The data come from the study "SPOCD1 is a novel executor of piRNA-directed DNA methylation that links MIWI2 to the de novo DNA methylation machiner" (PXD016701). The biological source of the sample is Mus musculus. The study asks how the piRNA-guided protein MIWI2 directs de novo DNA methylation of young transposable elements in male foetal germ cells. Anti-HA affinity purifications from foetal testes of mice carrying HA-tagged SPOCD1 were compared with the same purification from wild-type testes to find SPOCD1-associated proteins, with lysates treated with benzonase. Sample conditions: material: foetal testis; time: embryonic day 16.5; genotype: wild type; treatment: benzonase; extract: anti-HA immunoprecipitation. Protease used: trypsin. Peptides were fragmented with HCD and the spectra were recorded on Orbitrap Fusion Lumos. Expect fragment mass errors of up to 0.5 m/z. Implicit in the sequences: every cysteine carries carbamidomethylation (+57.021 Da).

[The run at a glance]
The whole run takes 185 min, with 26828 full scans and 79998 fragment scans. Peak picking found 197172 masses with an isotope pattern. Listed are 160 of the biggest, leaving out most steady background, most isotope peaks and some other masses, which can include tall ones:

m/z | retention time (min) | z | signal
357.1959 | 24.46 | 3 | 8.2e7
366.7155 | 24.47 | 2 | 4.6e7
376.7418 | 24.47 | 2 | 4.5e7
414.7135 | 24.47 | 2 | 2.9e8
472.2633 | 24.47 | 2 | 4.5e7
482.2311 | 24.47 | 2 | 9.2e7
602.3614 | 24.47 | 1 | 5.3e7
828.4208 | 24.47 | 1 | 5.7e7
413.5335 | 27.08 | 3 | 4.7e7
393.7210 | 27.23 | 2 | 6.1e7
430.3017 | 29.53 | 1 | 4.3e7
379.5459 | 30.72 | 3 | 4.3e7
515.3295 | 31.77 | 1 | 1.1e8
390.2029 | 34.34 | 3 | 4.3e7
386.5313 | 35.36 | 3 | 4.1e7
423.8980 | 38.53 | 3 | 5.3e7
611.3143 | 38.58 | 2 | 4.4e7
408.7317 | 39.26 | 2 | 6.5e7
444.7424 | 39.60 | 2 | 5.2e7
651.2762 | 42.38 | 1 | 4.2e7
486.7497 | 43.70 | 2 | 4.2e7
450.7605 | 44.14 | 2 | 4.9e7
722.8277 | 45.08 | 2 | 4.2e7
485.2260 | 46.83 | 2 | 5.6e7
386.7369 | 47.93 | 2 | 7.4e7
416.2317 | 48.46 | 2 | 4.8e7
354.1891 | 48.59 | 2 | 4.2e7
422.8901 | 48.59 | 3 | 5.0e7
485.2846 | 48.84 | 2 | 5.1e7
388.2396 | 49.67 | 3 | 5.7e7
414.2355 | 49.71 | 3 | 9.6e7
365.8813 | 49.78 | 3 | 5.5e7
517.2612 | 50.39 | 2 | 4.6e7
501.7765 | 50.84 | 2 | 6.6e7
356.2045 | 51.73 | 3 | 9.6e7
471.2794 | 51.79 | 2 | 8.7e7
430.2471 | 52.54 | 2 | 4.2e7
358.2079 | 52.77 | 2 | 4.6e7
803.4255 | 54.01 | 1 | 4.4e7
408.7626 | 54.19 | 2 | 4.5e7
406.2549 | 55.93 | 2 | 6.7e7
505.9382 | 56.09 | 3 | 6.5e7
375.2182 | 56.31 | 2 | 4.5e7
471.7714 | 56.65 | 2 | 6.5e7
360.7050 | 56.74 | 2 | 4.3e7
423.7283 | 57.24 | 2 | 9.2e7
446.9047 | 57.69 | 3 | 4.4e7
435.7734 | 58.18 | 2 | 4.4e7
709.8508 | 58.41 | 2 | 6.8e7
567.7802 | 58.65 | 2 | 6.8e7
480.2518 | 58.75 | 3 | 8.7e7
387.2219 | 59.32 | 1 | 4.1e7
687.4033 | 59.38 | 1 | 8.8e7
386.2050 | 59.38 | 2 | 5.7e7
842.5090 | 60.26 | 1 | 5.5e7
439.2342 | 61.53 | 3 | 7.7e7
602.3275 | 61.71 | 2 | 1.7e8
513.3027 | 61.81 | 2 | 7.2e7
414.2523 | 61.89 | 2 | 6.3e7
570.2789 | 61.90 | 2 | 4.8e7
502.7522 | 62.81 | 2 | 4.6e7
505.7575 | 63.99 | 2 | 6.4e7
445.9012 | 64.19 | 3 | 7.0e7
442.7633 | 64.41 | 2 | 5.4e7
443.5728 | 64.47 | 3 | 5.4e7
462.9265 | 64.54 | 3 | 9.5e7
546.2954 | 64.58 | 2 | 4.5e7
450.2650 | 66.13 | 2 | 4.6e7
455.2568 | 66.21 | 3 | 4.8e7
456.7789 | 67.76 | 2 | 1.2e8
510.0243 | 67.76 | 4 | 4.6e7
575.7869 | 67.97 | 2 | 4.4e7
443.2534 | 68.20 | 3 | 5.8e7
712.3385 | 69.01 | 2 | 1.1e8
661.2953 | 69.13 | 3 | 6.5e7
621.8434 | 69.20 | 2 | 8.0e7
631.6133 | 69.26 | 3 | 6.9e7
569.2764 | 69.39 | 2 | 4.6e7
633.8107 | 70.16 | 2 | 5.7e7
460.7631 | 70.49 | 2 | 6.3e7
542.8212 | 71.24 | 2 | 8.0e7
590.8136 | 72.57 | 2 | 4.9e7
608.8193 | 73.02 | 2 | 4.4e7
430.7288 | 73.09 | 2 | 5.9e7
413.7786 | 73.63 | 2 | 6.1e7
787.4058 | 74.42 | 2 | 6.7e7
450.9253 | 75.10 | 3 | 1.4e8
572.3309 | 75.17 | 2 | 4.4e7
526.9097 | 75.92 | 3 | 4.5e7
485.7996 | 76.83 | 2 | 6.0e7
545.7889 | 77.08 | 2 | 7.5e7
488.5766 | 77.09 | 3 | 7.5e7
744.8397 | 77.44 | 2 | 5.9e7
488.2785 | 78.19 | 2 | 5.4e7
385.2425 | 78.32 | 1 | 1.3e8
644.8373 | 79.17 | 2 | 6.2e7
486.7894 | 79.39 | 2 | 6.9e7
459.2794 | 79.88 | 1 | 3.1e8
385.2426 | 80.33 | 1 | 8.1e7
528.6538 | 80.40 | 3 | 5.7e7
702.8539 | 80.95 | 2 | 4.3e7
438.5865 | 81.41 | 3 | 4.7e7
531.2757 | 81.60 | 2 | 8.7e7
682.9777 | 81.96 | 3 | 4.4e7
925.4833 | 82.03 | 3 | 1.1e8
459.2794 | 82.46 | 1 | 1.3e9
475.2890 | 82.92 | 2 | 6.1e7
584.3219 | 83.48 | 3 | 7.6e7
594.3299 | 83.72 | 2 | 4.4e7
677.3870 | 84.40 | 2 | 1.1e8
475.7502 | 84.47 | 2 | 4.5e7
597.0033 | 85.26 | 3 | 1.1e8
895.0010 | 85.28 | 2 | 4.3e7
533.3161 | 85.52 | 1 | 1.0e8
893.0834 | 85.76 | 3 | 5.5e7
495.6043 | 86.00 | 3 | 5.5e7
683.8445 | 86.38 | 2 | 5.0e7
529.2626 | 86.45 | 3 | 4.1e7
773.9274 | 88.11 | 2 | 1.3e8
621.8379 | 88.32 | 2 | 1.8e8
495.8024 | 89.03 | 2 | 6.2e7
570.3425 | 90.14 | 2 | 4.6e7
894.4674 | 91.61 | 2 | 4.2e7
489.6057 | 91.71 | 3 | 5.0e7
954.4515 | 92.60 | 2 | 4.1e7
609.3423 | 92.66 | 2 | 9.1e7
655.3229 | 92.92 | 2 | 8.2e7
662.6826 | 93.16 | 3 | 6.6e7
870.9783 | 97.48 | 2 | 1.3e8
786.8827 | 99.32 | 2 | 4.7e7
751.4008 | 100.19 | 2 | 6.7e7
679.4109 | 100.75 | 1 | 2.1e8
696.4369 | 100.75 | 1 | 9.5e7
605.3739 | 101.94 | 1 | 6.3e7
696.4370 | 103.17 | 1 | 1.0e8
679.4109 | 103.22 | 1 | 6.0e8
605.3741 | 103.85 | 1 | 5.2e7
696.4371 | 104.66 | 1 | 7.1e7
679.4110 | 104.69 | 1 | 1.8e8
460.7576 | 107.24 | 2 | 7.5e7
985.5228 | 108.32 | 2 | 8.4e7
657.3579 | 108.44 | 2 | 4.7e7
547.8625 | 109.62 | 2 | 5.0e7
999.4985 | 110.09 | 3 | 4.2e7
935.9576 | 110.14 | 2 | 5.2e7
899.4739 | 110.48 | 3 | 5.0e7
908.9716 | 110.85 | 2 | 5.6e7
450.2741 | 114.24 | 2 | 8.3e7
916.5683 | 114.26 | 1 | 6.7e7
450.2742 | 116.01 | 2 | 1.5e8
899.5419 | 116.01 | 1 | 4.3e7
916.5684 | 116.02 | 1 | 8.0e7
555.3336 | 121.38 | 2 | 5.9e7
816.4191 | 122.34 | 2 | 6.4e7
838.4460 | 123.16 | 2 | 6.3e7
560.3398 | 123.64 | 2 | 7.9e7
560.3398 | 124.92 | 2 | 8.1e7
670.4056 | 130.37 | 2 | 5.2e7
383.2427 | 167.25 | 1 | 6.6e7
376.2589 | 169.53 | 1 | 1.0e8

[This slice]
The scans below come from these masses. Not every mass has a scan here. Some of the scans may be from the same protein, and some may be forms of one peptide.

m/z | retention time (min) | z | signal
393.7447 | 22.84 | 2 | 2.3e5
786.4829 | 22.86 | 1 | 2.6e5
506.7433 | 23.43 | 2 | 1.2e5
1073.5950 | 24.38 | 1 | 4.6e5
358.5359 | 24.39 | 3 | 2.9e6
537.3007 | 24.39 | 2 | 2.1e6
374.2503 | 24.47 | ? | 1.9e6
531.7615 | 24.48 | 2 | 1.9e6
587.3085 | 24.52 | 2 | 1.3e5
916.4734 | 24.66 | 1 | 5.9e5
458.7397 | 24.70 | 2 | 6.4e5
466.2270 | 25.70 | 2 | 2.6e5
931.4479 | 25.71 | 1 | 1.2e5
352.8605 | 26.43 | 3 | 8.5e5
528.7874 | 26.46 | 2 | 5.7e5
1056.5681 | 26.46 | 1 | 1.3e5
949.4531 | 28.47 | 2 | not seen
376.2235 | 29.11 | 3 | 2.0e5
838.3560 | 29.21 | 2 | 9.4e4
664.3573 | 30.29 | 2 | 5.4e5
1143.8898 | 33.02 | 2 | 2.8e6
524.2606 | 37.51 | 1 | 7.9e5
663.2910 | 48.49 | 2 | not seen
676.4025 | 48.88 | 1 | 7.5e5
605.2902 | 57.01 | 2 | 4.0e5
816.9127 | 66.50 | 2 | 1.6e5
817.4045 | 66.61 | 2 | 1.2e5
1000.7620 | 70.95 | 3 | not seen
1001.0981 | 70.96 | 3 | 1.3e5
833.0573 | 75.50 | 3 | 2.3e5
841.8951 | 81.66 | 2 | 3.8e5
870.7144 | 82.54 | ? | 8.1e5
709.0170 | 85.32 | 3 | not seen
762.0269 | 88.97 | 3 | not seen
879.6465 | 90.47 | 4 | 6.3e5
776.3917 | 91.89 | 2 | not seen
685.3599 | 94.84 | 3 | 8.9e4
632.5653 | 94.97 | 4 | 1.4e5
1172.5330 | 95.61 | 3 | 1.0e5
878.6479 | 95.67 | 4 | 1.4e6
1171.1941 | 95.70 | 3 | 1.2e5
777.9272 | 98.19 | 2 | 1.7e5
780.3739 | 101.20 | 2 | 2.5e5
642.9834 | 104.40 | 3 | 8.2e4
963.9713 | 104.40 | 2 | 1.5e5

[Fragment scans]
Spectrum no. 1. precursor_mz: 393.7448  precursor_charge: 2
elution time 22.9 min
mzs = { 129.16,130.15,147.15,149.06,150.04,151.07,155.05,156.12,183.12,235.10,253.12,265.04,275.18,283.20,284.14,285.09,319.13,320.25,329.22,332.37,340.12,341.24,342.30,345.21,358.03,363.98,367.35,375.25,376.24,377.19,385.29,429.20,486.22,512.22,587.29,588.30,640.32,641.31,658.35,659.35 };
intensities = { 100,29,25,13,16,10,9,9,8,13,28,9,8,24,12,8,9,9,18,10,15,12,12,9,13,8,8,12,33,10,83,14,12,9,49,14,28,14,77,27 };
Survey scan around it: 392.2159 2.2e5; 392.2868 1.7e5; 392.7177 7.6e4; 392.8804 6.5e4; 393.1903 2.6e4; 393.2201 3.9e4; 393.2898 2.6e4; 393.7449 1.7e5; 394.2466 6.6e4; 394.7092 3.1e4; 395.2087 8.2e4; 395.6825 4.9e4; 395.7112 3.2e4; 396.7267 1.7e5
Ions assigned: y1-H2O+ or y2-H2O++ (129.16), y7+ (658.35), y6+ (587.29), b7+ (640.32), y7+ isotope (659.35), y1+ (147.15), b3-H2O+ (283.20), b4-H2O+ (340.12), y4+ (429.20), y6+ isotope (588.30), y5+ (486.22), b6+ (512.22), b2-NH3+ (183.12), y2+ (275.18)
Leading candidate: KATGPGKK [very high]
From: Large ribosomal subunit protein eL14 (Rpl14, Q9CR57)

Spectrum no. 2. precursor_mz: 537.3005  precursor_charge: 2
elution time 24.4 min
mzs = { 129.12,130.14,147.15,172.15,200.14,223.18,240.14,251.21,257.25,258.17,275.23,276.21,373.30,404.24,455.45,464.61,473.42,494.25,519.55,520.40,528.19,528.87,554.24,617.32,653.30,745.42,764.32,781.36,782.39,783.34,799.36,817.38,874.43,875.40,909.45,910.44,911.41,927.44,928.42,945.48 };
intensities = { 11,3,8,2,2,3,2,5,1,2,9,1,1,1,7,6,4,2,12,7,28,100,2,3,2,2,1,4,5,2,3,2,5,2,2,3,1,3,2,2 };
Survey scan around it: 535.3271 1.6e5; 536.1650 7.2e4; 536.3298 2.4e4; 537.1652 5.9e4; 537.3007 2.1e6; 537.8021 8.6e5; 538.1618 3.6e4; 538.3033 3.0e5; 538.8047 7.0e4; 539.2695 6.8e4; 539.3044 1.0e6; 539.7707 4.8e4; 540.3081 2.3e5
Ions assigned: prec-H2O++ (528.19), y1-H2O+ (129.12), y2+ (275.23), y1+ (147.15), y7+ (874.43), b7-NH3+ (782.39), b7-H2O+ (781.36), y8++ (473.42), b8-NH3+ (910.44), y5+ (617.32), b7+ (799.36), b8+ (927.44), y6+ (745.42), y8+ (945.48), y7+ isotope (875.40), a2+ (172.15), b6-NH3+ (653.30), b8-H2O+ (909.45), b7-NH3+ isotope (783.34), b5-NH3+ (554.24), y3+ (404.24), b8-NH3+ isotope (911.41)
Leading candidate: QAEKNVEKK [very high]
From: Large ribosomal subunit protein uL13 (Rpl13a, P19253)

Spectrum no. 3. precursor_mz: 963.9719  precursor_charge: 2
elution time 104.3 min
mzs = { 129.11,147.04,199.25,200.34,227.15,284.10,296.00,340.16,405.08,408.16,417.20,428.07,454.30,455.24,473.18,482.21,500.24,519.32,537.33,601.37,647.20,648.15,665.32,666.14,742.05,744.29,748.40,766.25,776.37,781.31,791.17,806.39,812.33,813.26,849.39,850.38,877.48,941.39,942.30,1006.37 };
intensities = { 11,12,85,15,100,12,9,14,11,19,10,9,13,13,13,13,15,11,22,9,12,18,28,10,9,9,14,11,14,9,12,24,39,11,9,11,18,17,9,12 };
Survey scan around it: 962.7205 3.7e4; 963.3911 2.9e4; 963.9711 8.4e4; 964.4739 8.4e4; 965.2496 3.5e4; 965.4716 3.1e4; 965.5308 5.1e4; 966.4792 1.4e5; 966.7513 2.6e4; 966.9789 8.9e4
Ions assigned: b2+ (227.15), a2+ (199.25), y6+ (812.33), y5+ (665.32), y4+ (537.33), y3+ (408.16), y7+ (941.39), a5+ (500.24), b3+ (340.16), y1+ (147.04), y1-H2O+ (129.11), y6+ isotope (813.26), y5+ isotope (666.14), b7+ (744.29), y7+ isotope (942.30)
Leading candidate: LILSTDTLEEFQEM(ox)NK [very high]
From: Ubiquinol-cytochrome c reductase complex assembly factor 2 (Uqcc2, Q9CQY6)

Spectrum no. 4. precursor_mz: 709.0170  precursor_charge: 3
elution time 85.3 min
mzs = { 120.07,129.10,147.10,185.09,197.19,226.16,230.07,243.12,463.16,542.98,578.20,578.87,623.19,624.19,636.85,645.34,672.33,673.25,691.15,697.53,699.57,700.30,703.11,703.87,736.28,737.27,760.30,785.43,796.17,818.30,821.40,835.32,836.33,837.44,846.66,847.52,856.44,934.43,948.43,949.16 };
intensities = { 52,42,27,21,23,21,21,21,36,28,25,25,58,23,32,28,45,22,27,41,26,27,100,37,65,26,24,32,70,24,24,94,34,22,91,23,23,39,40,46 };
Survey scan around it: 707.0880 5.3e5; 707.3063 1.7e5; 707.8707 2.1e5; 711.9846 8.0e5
Ions assigned: y8+ (835.32), y16++ (846.66), y15++ (796.17), y7+ (736.28), y6+ (623.19), F immonium (120.07), y18++ (948.43), y9+ (934.43), y5+ (463.16), y12++ (645.34), y7+ isotope (737.27), a6+ (578.20), y14++ (760.30), b8-H2O+ or y8-NH3+ (818.30), y6+ isotope (624.19), b2+ (230.07)
Leading candidate: QTGFTADDINKVVLCGGSSR [very high]
From: Heat shock 70 kDa protein 14 (Hspa14, Q99M31)

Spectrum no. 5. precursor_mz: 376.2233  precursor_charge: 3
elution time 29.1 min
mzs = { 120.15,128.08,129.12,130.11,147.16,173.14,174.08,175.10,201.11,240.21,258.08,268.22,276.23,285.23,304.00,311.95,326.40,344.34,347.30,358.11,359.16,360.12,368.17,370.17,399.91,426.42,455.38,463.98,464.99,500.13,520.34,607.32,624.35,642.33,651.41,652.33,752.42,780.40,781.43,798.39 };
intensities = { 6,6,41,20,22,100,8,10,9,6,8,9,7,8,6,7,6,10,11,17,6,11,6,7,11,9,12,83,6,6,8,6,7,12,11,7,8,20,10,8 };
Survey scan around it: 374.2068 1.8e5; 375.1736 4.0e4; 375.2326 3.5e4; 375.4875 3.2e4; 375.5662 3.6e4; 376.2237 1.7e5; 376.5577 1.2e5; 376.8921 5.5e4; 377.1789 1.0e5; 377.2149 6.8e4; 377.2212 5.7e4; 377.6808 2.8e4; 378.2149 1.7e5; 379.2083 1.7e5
Ions assigned: a2+ (173.14), y8++ (463.98), y1-H2O+ (129.12), y1+ (147.16), b7+ or y7-H2O+ (780.40), y6+ (642.33), y7++ (399.91), y3+ or y9+++ (347.30), b8++ (426.42), b2+ (201.11), y7+ (798.39), y2-H2O+ (258.08), y9++ (520.34), y2+ (276.23), y6-H2O+ (624.35), prec-H2O+++ (370.17)
Leading candidate: SIKRPPTAEK [very high]
From: Echinoderm microtubule-associated protein-like 4 (Eml4, Q3UMY5)

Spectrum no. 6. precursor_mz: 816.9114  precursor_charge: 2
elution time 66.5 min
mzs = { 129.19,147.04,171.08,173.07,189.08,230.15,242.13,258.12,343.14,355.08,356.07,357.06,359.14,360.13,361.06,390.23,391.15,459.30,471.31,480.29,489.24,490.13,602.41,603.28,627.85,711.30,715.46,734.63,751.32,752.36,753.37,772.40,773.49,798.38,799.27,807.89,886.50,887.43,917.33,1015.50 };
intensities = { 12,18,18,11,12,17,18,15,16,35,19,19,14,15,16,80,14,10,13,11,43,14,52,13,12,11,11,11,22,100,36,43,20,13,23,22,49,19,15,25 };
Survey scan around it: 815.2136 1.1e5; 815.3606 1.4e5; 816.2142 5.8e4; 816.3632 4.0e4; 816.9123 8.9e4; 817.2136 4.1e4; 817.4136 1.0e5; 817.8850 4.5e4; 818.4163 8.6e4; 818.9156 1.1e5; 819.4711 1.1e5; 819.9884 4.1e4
Ions assigned: y4+ (390.23), y6+ (602.41), y9+ (886.50), y8+ (772.40), y5+ or b5+ (489.24), y10+ (1015.50), prec-H2O++ (807.89), y9+ isotope (887.43), b3-H2O+ (242.13), b2-H2O+ (171.08), b4-H2O+ (343.14), b4+ (361.06), y2-H2O+ (258.12), y4+ isotope (391.15), y6+ isotope (603.28), y5-H2O+ or b5-H2O+ (471.31), b2+ (189.08), y7+ (715.46)
Leading candidate: STATQEENGLLVGGTR [very high]
From: Zinc finger protein 219 (Znf219, Q6IQX8)

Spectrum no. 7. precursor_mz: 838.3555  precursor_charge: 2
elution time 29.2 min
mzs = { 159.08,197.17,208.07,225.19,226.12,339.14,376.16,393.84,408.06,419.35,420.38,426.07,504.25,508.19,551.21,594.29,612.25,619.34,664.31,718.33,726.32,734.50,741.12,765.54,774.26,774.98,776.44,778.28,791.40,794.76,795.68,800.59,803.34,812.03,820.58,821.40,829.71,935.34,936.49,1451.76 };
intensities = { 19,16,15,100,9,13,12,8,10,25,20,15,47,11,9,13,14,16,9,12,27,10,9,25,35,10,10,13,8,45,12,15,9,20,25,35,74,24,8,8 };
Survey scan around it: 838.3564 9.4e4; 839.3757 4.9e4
Ions assigned: b2+ (225.19), prec-H2O++ (829.71), y4+ (504.25), y13++ (794.76), y7+ (821.40), y12++ (726.32), b13++ (765.54), y8+ (935.34), W immonium (159.08), a2+ (197.17), y5+ (619.34), b4+ (426.07), b2-NH3+ (208.07), b5+ (612.25), b5-H2O+ (594.29), b3+ (339.14), b4-H2O+ (408.06), y6+ (734.50), y7-H2O+ (803.34), y8+ isotope (936.49), y12+ (1451.76)
Leading candidate: SHNSWENSDDSRNK [very high]
From: Echinoderm microtubule-associated protein-like 4 (Eml4, Q3UMY5)

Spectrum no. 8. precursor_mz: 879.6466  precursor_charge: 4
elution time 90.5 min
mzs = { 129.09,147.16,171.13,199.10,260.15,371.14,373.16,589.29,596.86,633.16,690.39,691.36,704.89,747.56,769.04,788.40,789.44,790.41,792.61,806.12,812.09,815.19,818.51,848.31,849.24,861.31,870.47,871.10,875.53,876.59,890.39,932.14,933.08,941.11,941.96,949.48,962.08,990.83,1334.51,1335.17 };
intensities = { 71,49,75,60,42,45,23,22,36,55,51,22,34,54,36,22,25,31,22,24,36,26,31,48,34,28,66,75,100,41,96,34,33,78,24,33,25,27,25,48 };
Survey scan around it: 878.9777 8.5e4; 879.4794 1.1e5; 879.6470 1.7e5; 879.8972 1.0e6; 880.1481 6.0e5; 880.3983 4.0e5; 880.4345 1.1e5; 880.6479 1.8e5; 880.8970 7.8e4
Ions assigned: y23+++ (890.39), y16++ (941.11), a2+ (171.13), y1-H2O+ (129.09), b2+ (199.10), b6+ (633.16), y13++ (747.56), y6+ (690.39), y1+ (147.16), b8+ (848.31), b4+ (371.14), y2+ (260.15), y10++ (596.86), y14++ (812.09), b14++ (769.04), b8+ isotope (849.24), b13++ (704.89), y8+ (949.48), b15++ (818.51), y17++ (990.83), y7+ (789.44), y25+++ (962.08), y23++ (1334.51), y3+ (373.16), y6+ isotope (691.36), y5+ (589.29)
Leading candidate: PTGDFDSKPSW(kyn)ADQVEEEGEDDKCVTSELLK [moderate]
From: Eukaryotic translation initiation factor 3 subunit G (Eif3g, Q9Z1D1), if the peptide is right

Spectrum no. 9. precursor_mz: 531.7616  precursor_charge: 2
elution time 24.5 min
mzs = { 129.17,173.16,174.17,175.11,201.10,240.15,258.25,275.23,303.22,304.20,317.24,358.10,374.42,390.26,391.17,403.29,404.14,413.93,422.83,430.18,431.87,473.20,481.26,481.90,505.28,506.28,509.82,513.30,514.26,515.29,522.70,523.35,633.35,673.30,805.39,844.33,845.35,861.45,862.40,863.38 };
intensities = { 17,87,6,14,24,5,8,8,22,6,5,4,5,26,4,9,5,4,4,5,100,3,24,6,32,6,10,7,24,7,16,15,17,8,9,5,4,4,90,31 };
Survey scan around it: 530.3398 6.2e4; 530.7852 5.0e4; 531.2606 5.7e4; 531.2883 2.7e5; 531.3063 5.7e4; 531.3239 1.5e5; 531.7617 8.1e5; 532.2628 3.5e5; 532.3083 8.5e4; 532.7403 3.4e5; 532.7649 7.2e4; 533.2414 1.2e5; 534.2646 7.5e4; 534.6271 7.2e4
Ions assigned: y9++ (431.87), y9+ (862.40), a2+ (173.16), y5+ (505.28), y9+ isotope (863.38), y4+ (390.26), y10++ (481.26), b2+ (201.10), y6+ (633.35), prec-H2O++ (522.70), y1+ (175.11), y8+ (805.39), y8++ (403.29), b3+ (258.25), b7+ (673.30), y5+ isotope (506.28), y9-H2O+ (844.33), y6++ (317.24), b5+ (430.18), b3-H2O+ (240.15), y4+ isotope (391.17)
Leading candidate: TVGGDKN(deam)GGTR [very high]
From: Large ribosomal subunit protein eL6 (Rpl6, P47911)

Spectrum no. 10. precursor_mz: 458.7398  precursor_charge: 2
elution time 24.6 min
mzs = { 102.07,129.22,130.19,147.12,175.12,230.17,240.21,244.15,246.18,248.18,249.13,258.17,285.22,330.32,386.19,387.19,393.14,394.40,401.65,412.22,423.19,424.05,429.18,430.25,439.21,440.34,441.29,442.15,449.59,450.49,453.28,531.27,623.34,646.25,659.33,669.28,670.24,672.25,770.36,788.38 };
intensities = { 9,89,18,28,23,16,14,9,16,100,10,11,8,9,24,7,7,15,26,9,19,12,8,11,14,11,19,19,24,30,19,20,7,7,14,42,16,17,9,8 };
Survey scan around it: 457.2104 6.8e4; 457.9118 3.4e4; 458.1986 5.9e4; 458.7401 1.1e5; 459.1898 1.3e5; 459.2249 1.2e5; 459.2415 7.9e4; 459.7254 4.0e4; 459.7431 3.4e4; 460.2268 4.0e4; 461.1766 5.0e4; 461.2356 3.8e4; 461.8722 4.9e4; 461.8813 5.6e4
Ions assigned: y2+ (248.18), b2+ or y1-H2O+ (129.22), b7+ (669.28), y1+ (147.12), b4+ (386.19), y5+ (531.27), y8++ (423.19), b7+ isotope (670.24), a3+ or y2-H2O+ (230.17), b5-H2O+ (439.21), y6+ (659.33), b3+ (258.17), y6++ (330.32), b8+ (770.36), y7+ (788.38), b4+ isotope (387.19)
Leading candidate: AGEKAPDTK [very high]
From: Large ribosomal subunit protein eL6 (Rpl6, P47911)

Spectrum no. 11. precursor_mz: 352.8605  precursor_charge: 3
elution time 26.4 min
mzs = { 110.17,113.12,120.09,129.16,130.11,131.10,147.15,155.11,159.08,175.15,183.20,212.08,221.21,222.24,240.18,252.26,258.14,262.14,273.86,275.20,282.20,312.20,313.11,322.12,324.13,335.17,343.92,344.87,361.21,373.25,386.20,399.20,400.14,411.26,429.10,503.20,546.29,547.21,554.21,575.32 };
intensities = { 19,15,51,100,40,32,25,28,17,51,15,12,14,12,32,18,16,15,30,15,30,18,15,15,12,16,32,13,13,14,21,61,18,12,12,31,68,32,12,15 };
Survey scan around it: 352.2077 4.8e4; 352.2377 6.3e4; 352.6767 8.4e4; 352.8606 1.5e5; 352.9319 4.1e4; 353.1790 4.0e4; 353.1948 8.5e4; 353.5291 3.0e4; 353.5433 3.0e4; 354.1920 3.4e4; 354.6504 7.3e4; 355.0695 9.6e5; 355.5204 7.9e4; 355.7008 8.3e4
Ions assigned: y1-H2O+ (129.16), y4+ (503.20), a2+ (155.11), y1+ (147.15), y4++ (252.26), b3+ (312.20), y2-NH3+ (258.14), y2+ (275.20), b2+ (183.20), y6++ (373.25), b5+ (554.21)
Leading candidate: (pyro)-QAEKNVEKK [very high]
From: Large ribosomal subunit protein uL13 (Rpl13a, P19253)

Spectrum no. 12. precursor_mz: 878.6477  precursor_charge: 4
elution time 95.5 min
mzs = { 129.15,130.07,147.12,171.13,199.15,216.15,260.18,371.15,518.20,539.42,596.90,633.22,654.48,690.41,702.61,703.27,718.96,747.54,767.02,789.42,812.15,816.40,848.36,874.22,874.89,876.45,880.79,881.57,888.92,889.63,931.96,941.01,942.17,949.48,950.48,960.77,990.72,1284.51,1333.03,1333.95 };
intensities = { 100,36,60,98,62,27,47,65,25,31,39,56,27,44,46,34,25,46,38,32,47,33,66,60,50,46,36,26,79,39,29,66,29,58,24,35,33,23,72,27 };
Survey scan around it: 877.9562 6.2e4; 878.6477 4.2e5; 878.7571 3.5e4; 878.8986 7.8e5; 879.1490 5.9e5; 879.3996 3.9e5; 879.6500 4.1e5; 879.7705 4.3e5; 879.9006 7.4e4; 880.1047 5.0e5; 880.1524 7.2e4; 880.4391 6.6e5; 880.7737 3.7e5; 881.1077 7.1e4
Ions assigned: a2+ (171.13), y23+++ (888.92), y23++ (1333.03), b8+ (848.36), y16++ (941.01), b4+ (371.15), b2+ (199.15), y1+ (147.12), prec-H2O++++ (874.22), y8+ (949.48), b6+ (633.22), y2+ (260.18), y15++ (876.45), y13++ (747.54), y6+ (690.41), y10++ (596.90), b14++ (767.02), b16++ (880.79), y25+++ (960.77), y18+++ or b13++ (703.27), b15++ (816.40), y17++ (990.72), y7+ (789.42), y9++ (539.42), y16-H2O++ (931.96), y11++ (654.48), b5+ (518.20), y12++ (718.96), y8+ isotope (950.48), y22++ (1284.51)
Leading candidate: PTGDFDSKPSWADQVEEEGEDDKCVTSELLK [very high]
From: Eukaryotic translation initiation factor 3 subunit G (Eif3g, Q9Z1D1)

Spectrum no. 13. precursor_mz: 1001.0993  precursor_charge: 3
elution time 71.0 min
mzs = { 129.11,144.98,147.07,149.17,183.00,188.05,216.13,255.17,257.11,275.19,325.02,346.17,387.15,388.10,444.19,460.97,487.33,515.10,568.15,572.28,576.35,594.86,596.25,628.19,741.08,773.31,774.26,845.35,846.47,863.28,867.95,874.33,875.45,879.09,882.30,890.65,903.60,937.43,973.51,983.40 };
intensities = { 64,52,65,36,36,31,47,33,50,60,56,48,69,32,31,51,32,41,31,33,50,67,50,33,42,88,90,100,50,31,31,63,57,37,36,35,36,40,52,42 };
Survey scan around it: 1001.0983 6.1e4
Ions assigned: y7+ (773.31), b3+ or y7++ (387.15), y8+ (874.33), y9+ (973.51), y3+ (346.17), b5+ (515.10), b4+ (444.19)
Leading candidate: CPEGAGDAVMYASTECKAEVTPSQDGNR with an M+1 precursor [high]
From: Kelch-like ECH-associated protein 1 (Keap1, Q9Z2X8)

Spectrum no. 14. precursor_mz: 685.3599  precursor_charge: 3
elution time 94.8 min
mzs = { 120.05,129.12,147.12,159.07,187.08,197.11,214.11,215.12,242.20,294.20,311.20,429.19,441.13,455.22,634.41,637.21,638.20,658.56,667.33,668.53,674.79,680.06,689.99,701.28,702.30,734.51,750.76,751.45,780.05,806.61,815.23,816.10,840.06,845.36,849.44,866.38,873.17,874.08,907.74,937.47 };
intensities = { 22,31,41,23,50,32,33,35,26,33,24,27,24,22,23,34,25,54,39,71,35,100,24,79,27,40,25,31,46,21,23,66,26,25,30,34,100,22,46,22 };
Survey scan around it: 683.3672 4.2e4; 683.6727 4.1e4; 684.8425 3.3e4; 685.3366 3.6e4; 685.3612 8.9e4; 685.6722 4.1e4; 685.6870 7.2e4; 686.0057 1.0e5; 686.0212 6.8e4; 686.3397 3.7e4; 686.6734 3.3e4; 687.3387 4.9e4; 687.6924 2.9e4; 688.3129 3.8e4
Ions assigned: y8+ (907.74), y1+ (147.12), a1+ or y1-H2O+ (129.12), b15++ (840.06), b7+ (815.23), F immonium (120.05), y14++ (806.61)
Leading candidate: RTLAEMIDDTAVFKSEVK with an M+1 precursor [very low]
From: Inhibitor of nuclear factor kappa-B kinase-interacting protein (Ikbip, Q9DBZ1), if the peptide is right

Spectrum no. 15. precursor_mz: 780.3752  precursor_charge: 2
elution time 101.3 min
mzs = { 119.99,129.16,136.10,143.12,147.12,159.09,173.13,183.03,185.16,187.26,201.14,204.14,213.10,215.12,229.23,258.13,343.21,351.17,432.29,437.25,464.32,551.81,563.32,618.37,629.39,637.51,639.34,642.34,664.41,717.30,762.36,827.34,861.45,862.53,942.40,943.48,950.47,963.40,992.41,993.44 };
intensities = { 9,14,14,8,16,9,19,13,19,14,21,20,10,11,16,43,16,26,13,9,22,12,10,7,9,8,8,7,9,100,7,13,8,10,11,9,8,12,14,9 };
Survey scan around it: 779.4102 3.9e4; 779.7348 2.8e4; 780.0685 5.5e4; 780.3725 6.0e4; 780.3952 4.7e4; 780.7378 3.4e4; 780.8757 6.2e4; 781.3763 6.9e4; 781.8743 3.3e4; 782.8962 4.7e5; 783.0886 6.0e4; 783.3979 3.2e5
Ions assigned: b3+ (258.13), y3+ (351.17), y4+ (464.32), b2+ (201.14), y2+ (204.14), a2+ (173.13), y1+ (147.12), a4+ (343.21), y1-H2O+ (129.16), Y immonium (136.10), y7+ (827.34), b2-H2O+ (183.03), y9++ (551.81), y8+ (942.40), y5+ (563.32), y6+ (664.41), F immonium (119.99), b6+ (618.37)
Leading candidate: AEGLSCDYTVLFGK [very high]
From: DNA oxidative demethylase ALKBH2 (Alkbh2, Q6P6J4)

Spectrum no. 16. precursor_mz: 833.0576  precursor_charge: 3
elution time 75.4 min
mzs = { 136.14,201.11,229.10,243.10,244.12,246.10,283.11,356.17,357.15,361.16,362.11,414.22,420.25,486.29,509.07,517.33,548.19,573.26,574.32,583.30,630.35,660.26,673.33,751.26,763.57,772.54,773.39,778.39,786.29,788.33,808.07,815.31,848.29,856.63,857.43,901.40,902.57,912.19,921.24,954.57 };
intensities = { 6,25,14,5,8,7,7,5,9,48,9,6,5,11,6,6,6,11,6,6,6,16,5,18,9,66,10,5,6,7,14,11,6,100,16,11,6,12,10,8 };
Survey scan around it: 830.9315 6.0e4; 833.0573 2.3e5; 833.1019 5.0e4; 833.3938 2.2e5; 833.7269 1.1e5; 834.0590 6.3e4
Ions assigned: y17++ (856.63), y15++ (772.54), y2+ (361.16), a2+ (201.11), y5+ (660.26), y16++ (808.07), b2+ (229.10), y4+ (573.26), y7+ (901.40), y18++ (921.24), y2+ isotope (362.11), y15-H2O++ (763.57), b3+ (357.15), y6+ (788.33), y7+ isotope (902.57), b4+ (414.22), b8+ (786.29), y13++ (673.33)
Leading candidate: DLQGGGEEPAPTGGASGDLKSPDWR [very high]
From: DNA oxidative demethylase ALKBH2 (Alkbh2, Q6P6J4)

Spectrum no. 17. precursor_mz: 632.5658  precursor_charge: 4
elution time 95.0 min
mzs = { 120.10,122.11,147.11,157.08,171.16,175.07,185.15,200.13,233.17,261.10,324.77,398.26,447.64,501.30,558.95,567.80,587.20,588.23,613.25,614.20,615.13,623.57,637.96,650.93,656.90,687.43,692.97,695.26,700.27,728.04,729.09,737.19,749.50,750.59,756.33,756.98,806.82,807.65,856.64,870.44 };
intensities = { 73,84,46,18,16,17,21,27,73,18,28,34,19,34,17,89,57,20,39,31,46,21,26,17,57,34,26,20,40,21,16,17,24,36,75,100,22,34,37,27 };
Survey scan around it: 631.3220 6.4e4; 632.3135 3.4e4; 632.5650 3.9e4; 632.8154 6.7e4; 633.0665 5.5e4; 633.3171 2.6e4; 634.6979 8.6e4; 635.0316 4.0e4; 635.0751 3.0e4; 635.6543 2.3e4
Ions assigned: y21+++ (756.33), a2+ (233.17), F immonium (120.10), y5+ (587.20), y18+++ (656.90), y6+ (700.27), y9++ (501.30), y13++ (687.43), y8+ (870.44), y12++ (637.96), y14-H2O++ (728.04), y5+ isotope (588.23), y19+++ (695.26), y1-H2O+ (157.08), b2+ (261.10), y1+ (175.07), y10++ (558.95), y14++ (737.19)
Leading candidate: FLPSDPNHFVVGTDMGLISHSTR [very high]
From: Cytoplasmic dynein 2 intermediate chain 1 (Dync2i1, Q8C761)

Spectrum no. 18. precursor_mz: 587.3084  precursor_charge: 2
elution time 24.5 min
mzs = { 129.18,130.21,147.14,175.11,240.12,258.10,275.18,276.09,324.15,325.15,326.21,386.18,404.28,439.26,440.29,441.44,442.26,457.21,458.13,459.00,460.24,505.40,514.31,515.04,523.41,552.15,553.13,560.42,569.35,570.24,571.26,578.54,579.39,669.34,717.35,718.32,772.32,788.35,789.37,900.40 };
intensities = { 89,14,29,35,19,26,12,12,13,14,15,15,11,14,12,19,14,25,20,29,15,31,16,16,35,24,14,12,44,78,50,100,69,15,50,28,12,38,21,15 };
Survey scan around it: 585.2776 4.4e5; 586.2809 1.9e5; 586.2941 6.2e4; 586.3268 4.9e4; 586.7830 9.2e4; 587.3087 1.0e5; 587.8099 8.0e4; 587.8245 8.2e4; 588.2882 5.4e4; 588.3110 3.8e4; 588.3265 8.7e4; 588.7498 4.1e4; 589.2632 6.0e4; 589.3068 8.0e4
Against scan 10, the neutral mass is about 257.14 Da heavier. The peaks in common include that scan's b3+, b4+, b7+ and y1+. Moved by the same mass, divided by the ion's charge: that scan's y2+ to 505.40 (y4+ here), y5+ to 788.35 (y7+ here), y6++ to 459.00 (y8++ here).
Ions assigned: prec-H2O++ (578.54), b2+ or y1-H2O+ (129.18), y6+ (717.35), y7+ (788.35), y9++ (523.41), y4+ (505.40), y1+ (147.14), y8++ (459.00), y6+ isotope (718.32), b3+ (258.10), b5+ (457.21), y7+ isotope (789.37), b3-H2O+ (240.12), b10++ or y9-H2O++ (514.31), b4+ (386.18), b7+ (669.34), b5-H2O+ (439.26), y2+ (276.09), y3+ (404.28)
Leading candidate: AGEKAPDTKEK [very high]
From: Large ribosomal subunit protein eL6 (Rpl6, P47911)

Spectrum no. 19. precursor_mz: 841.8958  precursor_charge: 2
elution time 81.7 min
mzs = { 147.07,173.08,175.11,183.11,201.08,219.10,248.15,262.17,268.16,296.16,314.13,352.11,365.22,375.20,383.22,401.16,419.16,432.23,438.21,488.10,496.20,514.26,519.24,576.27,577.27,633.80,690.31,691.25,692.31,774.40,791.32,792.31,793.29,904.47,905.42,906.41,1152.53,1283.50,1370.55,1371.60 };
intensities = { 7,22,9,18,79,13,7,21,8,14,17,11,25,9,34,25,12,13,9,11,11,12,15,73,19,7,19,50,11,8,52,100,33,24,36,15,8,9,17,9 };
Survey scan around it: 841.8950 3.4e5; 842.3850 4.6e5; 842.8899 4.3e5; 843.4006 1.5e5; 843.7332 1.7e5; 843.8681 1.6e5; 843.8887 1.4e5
Ions assigned: b2+ (201.08), y6+ (576.27), y8+ (791.32), b4-H2O+ (383.22), b4+ (401.16), y9+ (904.47), a2+ (173.08), y2+ (262.17), y7+ (690.31), y6+ isotope (577.27), b2-H2O+ (183.11), b3+ (314.13), y5+ (519.24), b3-H2O+ (296.16), y4+ (432.23), b5-H2O+ (514.26), y1+ (175.11), y3+ (375.20), y8-NH3+ (774.40)
Leading candidate: EAISMSCITNGSGISR [very high]
From: Echinoderm microtubule-associated protein-like 4 (Eml4, Q3UMY5)

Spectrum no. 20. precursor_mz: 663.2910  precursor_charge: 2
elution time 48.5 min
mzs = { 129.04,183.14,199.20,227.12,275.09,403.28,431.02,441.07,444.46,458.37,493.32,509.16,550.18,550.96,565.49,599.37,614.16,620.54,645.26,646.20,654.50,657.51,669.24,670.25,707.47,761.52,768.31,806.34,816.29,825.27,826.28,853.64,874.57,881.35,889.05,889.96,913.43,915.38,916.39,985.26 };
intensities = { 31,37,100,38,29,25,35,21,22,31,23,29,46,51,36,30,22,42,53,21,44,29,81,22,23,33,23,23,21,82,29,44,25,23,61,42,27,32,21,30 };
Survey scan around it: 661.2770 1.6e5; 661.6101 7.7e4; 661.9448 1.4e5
Ions assigned: a2+ (199.20), y7+ (825.27), y5+ (669.24), y9++ (550.18), prec-H2O++ (654.50), b2+ (227.12), y8+ (985.26), y7+ isotope (826.28), y4+ (509.16), y6+ (768.31), y8++ (493.32), y5+ isotope (670.25)
Leading candidate: LINCGVCSSCR [very high]
From: CXXC-type zinc finger protein 4 (Cxxc4, Q6NXI8)

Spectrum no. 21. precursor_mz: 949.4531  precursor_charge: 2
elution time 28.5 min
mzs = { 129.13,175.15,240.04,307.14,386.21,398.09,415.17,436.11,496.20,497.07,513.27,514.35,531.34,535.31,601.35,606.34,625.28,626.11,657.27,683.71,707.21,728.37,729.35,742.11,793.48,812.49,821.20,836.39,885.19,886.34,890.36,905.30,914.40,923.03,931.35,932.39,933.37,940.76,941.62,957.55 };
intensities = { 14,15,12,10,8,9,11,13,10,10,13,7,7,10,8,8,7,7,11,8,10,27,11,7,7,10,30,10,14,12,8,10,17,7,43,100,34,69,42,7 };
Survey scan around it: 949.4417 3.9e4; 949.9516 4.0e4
Ions assigned: prec-H2O++ (940.76), y14++ (821.20), y6+ (728.37), y1+ (175.15), y15++ (885.19), y4+ (513.27), b2-H2O+ (240.04), y6+ isotope (729.35), b7-H2O+ (836.39), y4-NH3+ (496.20), b3+ (386.21), b13++ (742.11), y8+ (957.55)
Leading candidate: EKKEDSHSNDQSPQIR [very high]
From: Echinoderm microtubule-associated protein-like 4 (Eml4, Q3UMY5)

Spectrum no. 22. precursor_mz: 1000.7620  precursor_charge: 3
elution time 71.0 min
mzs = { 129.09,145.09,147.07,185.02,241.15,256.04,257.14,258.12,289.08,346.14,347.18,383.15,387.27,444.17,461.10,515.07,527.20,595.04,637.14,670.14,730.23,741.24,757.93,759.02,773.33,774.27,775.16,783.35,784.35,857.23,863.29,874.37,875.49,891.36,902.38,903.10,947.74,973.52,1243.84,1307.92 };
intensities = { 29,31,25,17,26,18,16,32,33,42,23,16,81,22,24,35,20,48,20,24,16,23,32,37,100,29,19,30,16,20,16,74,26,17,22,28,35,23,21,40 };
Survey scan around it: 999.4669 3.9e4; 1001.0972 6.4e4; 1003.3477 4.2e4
Ions assigned: y7+ (773.33), b3+ or y7++ (387.27), y8+ (874.37), y3+ (346.14), y25++ (1307.92), y27+++ (947.74), b5+ (515.07), y2+ (289.08), b2+ (258.12), y2++ (145.09), y7+ isotope (774.27), y8+ isotope (875.49), y4+ (461.10), y9+ (973.52), b4+ (444.17), y23++ (1243.84), b9+ (857.23), a8+ (730.23)
Leading candidate: CPEGAGDAVMYASTECKAEVTPSQDGNR [high]
From: Kelch-like ECH-associated protein 1 (Keap1, Q9Z2X8)

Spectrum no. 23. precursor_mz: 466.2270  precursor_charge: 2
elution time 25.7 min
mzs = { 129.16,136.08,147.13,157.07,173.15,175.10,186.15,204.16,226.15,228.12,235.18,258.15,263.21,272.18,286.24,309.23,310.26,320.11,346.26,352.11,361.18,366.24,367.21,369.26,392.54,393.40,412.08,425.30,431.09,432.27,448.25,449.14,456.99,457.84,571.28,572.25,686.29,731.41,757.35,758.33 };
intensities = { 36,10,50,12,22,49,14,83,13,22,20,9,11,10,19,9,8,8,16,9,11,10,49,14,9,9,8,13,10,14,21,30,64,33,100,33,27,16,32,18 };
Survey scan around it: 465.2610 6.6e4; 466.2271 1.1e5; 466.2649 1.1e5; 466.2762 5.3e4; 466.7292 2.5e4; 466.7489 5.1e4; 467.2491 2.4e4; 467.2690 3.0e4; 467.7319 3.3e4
Ions assigned: y5+ (571.28), prec-H2O++ (456.99), y1+ (147.13), b2+ (175.10), y1-H2O+ (129.16), y5+ isotope (572.25), y7+ (757.35), y6+ (686.29), b3-H2O+ (228.12), y5++ (286.24), y7+ isotope (758.33), y3+ (346.26), b2-H2O+ (157.07), b4+ (361.18), y2-NH3+ (258.15)
Leading candidate: SSADPQAQK [very high]
From: Heat shock 70 kDa protein 14 (Hspa14, Q99M31)

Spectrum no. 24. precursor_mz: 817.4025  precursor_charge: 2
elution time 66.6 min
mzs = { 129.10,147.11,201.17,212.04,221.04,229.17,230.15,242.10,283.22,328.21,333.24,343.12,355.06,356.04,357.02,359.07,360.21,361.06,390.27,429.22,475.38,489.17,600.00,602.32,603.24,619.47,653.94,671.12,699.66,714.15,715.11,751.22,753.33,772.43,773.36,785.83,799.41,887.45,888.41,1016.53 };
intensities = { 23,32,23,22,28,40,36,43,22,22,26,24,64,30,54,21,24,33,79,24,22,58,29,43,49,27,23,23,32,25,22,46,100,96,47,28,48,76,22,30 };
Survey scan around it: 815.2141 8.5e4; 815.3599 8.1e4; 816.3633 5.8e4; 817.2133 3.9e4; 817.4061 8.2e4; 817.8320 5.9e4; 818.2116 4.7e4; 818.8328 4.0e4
Against scan 6, this peptide measures about 0.98 Da heavier. Recurring here: that scan's b4+, y4+, y6+ and y8+.
Ions assigned: y8+ (772.43), y4+ (390.27), y9+ (887.45), b5+ or y5+ (489.17), y8+ isotope (773.36), b3-H2O+ (242.10), y6+ (602.32), b4+ (361.06), y10+ (1016.53), y3+ (333.24), b4-H2O+ (343.12), y9+ isotope (888.41)
Leading candidate: STATQEEN(deam)GLLVGGTR [high]
From: Zinc finger protein 219 (Znf219, Q6IQX8)

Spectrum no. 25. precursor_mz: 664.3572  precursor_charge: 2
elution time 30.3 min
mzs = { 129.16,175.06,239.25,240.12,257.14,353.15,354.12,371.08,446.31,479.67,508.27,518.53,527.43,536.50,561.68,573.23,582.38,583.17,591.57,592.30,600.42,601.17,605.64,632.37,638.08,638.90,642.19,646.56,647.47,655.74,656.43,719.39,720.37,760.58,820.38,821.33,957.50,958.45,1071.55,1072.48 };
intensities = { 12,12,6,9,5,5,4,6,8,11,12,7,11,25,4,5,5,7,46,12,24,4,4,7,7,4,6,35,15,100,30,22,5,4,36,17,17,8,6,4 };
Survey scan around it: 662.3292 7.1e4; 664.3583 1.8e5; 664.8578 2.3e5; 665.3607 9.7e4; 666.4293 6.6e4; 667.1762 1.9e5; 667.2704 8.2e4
Ions assigned: prec-H2O++ (655.74), y11-H2O++ (591.57), y8+ (820.38), y10++ (536.50), y11++ (600.42), y7+ (719.39), y8+ isotope (821.33), y9+ (957.50), y1+ (175.06), b5-NH3+ (592.30), b4+ (508.27), y10-H2O++ or y5-H2O+ (527.43), y9++ (479.67), b2-NH3+ (240.12), y9+ isotope (958.45), y4+ (446.31), y6+ (632.37), b2-H2O+ (239.25), y10+ (1071.55), b3+ (371.08), b2+ (257.14), y7+ isotope (720.37), b3-H2O+ (353.15), y10+ isotope (1072.48)
Leading candidate: KQNHTSSVSIAR [very high]
From: Echinoderm microtubule-associated protein-like 4 (Eml4, Q3UMY5)

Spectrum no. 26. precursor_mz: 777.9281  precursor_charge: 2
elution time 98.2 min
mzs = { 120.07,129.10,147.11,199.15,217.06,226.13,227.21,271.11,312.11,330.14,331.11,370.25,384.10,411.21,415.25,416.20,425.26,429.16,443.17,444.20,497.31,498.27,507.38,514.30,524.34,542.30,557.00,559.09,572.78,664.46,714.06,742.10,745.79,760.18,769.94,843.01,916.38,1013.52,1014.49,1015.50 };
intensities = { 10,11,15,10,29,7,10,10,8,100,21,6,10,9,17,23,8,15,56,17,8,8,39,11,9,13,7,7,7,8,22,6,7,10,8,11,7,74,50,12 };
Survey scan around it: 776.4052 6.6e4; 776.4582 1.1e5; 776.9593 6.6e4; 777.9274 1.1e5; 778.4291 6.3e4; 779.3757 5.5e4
Ions assigned: b3+ (330.14), y10+ (1013.52), b4+ (443.17), y10+ isotope (1014.49), y10++ (507.38), b2+ (217.06), y4+ (416.20), a4+ (415.25), b4+ isotope (444.20), b5+ (542.30), a5+ (514.30), b2-H2O+ (199.15), b5-H2O+ (524.34), b4-H2O+ (425.26), y10-H2O++ (498.27), b3-H2O+ (312.11), y9+ (916.38), y11++ (557.00)
Leading candidate: SELLVPGSQLDLGAR [high]
From: Processing of 1, ribonuclease P/MRP family, (S. cerevisiae) (Pop1, Q8K205)

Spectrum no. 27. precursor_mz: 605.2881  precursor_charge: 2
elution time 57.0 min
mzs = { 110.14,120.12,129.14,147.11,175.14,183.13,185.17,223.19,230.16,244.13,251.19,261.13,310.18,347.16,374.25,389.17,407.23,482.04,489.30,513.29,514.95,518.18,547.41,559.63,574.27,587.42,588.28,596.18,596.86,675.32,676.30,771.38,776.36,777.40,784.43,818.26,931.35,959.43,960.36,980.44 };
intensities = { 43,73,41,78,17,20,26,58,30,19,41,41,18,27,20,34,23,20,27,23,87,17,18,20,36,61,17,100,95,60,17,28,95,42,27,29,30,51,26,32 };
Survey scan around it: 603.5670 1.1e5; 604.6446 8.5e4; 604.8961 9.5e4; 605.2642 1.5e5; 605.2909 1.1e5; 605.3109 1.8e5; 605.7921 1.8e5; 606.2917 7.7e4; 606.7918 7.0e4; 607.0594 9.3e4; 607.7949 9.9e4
Ions assigned: prec-H2O++ (596.18), y7+ (776.36), y1+ (147.11), F immonium (120.12), y6+ (675.32), y7+ isotope (777.40), y1-H2O+ (129.14), y2+ (261.13), y7++ (389.17), y9+ (980.44), b9-H2O+ (931.35), b2+ (230.16), b8-H2O+ (818.26), y4+ (489.30), y3+ (374.25), y2-NH3+ (244.13), y6+ isotope (676.30), b5-NH3+ (518.18)
Leading candidate: QTGFTADDINK [very high]
From: Heat shock 70 kDa protein 14 (Hspa14, Q99M31)

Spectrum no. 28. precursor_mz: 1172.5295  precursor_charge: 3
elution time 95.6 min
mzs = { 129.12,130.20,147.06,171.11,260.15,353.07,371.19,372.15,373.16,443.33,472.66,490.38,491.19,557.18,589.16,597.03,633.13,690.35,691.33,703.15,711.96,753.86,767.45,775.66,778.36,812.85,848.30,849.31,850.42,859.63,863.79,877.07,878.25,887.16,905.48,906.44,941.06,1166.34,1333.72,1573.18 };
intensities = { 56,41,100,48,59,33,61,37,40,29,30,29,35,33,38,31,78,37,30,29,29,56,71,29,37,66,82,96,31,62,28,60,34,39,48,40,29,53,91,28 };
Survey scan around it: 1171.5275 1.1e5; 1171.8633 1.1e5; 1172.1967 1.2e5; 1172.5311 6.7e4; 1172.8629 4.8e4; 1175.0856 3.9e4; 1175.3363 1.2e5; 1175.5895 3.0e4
Ions assigned: y1+ (147.06), b8+ (848.30), b6+ (633.13), b4+ (371.19), y2+ (260.15), a2+ (171.11), y3+ (373.16), y5+ (589.16), y6+ (690.35), b4-H2O+ (353.07), y10++ (597.03), y16++ (941.06), b7-NH3+ or y18+++ (703.15), y27++ (1573.18)
Leading candidate: PTGDFDSKPSW(kyn)ADQVEEEGEDDKCVTSELLK [very low]
From: Eukaryotic translation initiation factor 3 subunit G (Eif3g, Q9Z1D1), if the peptide is right

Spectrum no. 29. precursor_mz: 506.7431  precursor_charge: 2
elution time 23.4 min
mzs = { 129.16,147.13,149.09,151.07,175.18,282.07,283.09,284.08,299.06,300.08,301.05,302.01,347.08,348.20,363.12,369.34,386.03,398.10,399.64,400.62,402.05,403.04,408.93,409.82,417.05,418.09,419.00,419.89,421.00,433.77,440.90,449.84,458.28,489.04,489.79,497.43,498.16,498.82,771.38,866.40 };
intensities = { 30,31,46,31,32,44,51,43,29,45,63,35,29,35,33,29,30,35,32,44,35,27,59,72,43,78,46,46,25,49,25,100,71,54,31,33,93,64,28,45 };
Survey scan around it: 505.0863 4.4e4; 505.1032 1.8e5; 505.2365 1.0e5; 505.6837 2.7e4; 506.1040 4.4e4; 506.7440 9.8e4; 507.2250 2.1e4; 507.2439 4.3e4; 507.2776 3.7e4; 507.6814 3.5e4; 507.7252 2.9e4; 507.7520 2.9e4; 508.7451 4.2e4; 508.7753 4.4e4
Ions assigned: prec-H2O++ (498.16), b7+ (866.40), y1+ (147.13), y1-H2O+ (129.16), y3+ (347.08), b6++ (369.34)
Leading candidate: HRDQEAEK [high]
From: Cytoplasmic dynein 2 intermediate chain 1 (Dync2i1, Q8C761)

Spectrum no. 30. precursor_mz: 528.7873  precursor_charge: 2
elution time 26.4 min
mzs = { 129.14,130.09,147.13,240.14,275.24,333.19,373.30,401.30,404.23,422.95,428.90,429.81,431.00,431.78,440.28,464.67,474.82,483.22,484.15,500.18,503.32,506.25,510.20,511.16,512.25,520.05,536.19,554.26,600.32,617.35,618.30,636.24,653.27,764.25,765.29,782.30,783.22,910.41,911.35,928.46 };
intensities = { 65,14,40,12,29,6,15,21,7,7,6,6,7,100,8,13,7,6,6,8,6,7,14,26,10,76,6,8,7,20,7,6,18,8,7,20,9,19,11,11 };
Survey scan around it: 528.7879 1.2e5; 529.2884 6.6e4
Same neutral mass as scan 11, at another charge and at about the same time. Recurring here: scan 11's b5+, y1+, y2+, y4+ and y6++.
Ions assigned: prec-H2O++ (520.05), y1-H2O+ (129.14), y1+ (147.13), y2+ (275.24), y5+ (617.35), b7+ (782.30), b8+ (910.41), b6+ (653.27), y6++ (373.30), y8-NH3+ (928.46), b8+ isotope (911.35), b7+ isotope (783.22), b5+ (554.26), b7-H2O+ (764.25), b4+ (440.28), y3+ (404.23), y5+ isotope (618.30), y5-NH3+ (600.32), y7-H2O++ (428.90), b5-H2O+ (536.19), b6-NH3+ (636.24), y4+ (503.32)
Leading candidate: (pyro)-QAEKNVEKK [very high]
From: Large ribosomal subunit protein uL13 (Rpl13a, P19253)

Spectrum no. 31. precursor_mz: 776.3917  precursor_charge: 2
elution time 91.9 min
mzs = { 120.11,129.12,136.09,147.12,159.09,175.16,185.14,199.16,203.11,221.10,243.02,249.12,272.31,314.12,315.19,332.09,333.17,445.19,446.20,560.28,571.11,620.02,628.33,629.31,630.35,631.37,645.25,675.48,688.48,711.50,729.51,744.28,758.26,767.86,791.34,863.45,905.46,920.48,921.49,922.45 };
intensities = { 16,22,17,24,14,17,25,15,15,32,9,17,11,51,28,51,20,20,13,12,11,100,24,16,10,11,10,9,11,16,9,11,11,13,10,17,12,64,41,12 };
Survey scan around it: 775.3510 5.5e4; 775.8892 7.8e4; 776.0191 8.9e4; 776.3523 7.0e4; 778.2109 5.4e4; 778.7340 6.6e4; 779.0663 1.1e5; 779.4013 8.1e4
Ions assigned: y9+ (920.48), b3+ (332.09), b3-H2O+ (314.12), y9+ isotope (921.49), b2-H2O+ (185.14), y1+ (147.12), y1-H2O+ (129.12), b4+ (445.19), y3+ (333.17), a2+ (175.16), y8+ (863.45), b2+ (203.11), W immonium (159.09), b5+ (631.37), y6+ (675.48)
Leading candidate: DSELWGSTQTLSVK with an M+1 precursor [very high]
From: Cytoplasmic dynein 2 intermediate chain 1 (Dync2i1, Q8C761)

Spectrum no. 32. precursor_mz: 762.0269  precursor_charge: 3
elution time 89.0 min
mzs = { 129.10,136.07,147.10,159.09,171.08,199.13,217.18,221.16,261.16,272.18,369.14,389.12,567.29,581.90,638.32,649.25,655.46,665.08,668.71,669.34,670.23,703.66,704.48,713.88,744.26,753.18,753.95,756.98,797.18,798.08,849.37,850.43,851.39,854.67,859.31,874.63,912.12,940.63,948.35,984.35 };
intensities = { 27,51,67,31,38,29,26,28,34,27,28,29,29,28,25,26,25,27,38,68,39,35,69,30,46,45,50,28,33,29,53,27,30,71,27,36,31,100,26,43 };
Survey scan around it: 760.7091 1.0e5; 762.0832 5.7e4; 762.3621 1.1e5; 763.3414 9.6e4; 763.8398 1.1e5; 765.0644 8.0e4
Ions assigned: y17++ (940.63), y15++ (854.67), y1+ (147.10), b16++ (849.37), y13++ (753.18), y18++ (984.35), y12++ (703.66), y14++ (797.18), y16++ (912.12), b2-H2O+ (199.13), y10++ (581.90), y1-H2O+ (129.10), b2+ (217.18), y11++ (638.32)
Leading candidate: ESTSGDDSVMIECSAKDILVK [very high]
From: Heat shock 70 kDa protein 14 (Hspa14, Q99M31)

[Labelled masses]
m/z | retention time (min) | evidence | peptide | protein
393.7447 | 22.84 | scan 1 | KATGPGKK | Rpl14
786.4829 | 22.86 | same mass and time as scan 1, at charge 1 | KATGPGKK | Rpl14
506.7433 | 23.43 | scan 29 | HRDQEAEK | Dync2i1
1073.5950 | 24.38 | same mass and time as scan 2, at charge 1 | QAEKNVEKK | Rpl13a
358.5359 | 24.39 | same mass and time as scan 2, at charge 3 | QAEKNVEKK | Rpl13a
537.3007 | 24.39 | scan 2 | QAEKNVEKK | Rpl13a
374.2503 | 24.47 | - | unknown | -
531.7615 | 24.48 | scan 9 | TVGGDKN(deam)GGTR | Rpl6
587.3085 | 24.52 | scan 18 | AGEKAPDTKEK | Rpl6
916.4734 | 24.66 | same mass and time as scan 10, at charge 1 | AGEKAPDTK | Rpl6
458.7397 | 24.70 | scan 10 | AGEKAPDTK | Rpl6
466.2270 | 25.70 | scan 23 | SSADPQAQK | Hspa14
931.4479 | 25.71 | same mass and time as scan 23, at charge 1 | SSADPQAQK | Hspa14
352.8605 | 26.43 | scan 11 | (pyro)-QAEKNVEKK | Rpl13a
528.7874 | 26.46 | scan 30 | (pyro)-QAEKNVEKK | Rpl13a
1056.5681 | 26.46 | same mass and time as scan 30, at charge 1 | (pyro)-QAEKNVEKK | Rpl13a
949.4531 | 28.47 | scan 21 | EKKEDSHSNDQSPQIR | Eml4
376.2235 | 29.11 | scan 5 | SIKRPPTAEK | Eml4
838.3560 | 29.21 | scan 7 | SHNSWENSDDSRNK | Eml4
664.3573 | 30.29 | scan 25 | KQNHTSSVSIAR | Eml4
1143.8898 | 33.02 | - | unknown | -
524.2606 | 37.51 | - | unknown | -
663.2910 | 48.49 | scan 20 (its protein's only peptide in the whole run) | LINCGVCSSCR | Cxxc4 (rests on one peptide)
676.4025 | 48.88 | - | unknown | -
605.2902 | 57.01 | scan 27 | QTGFTADDINK | Hspa14
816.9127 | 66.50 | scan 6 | STATQEENGLLVGGTR | Znf219
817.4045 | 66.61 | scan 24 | STATQEEN(deam)GLLVGGTR | Znf219
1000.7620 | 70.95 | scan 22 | CPEGAGDAVMYASTECKAEVTPSQDGNR | Keap1
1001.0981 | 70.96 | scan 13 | CPEGAGDAVMYASTECKAEVTPSQDGNR with an M+1 precursor | Keap1
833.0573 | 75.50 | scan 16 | DLQGGGEEPAPTGGASGDLKSPDWR | Alkbh2
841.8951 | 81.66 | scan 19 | EAISMSCITNGSGISR | Eml4
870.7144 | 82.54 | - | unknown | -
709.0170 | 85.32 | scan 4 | QTGFTADDINKVVLCGGSSR | Hspa14
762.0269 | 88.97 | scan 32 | ESTSGDDSVMIECSAKDILVK | Hspa14
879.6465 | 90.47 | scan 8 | PTGDFDSKPSW(kyn)ADQVEEEGEDDKCVTSELLK (uncertain) | Eif3g, if the peptide is right
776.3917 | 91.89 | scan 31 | DSELWGSTQTLSVK with an M+1 precursor | Dync2i1
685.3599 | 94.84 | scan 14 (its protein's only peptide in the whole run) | RTLAEMIDDTAVFKSEVK with an M+1 precursor (only a guess) | Ikbip, if the peptide is right (rests on one peptide)
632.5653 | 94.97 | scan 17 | FLPSDPNHFVVGTDMGLISHSTR | Dync2i1
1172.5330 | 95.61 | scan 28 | PTGDFDSKPSW(kyn)ADQVEEEGEDDKCVTSELLK (only a guess) | Eif3g, if the peptide is right
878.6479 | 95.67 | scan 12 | PTGDFDSKPSWADQVEEEGEDDKCVTSELLK | Eif3g
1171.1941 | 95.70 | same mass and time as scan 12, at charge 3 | PTGDFDSKPSWADQVEEEGEDDKCVTSELLK | Eif3g
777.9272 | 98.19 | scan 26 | SELLVPGSQLDLGAR | Pop1
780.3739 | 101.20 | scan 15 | AEGLSCDYTVLFGK | Alkbh2
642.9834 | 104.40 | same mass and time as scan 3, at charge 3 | LILSTDTLEEFQEM(ox)NK | Uqcc2
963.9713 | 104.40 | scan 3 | LILSTDTLEEFQEM(ox)NK | Uqcc2

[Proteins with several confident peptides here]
- Scans 4, 23, 27 and 32: 4 peptides of Heat shock 70 kDa protein 14 (Hspa14, Q99M31). These scans cover residues 74-82, 321-340 and 382-402 of its 509 residues.
- Scans 5, 7, 19, 21 and 25: 5 peptides of Echinoderm microtubule-associated protein-like 4 (Eml4, Q3UMY5). These scans cover residues 76-103, 127-142 and 171-194 of its 988 residues.
- Scans 9, 10 and 18: 3 peptides of Large ribosomal subunit protein eL6 (Rpl6, P47911). These scans cover residues 2-12 and 103-113 of its 296 residues.
- Scans 15 and 16: 2 peptides of DNA oxidative demethylase ALKBH2 (Alkbh2, Q6P6J4). These scans cover residues 12-36 and 40-53 of its 239 residues.
- Scans 17, 29 and 31: 3 peptides of Cytoplasmic dynein 2 intermediate chain 1 (Dync2i1, Q8C761). These scans cover residues 109-116 and 797-833 of its 999 residues.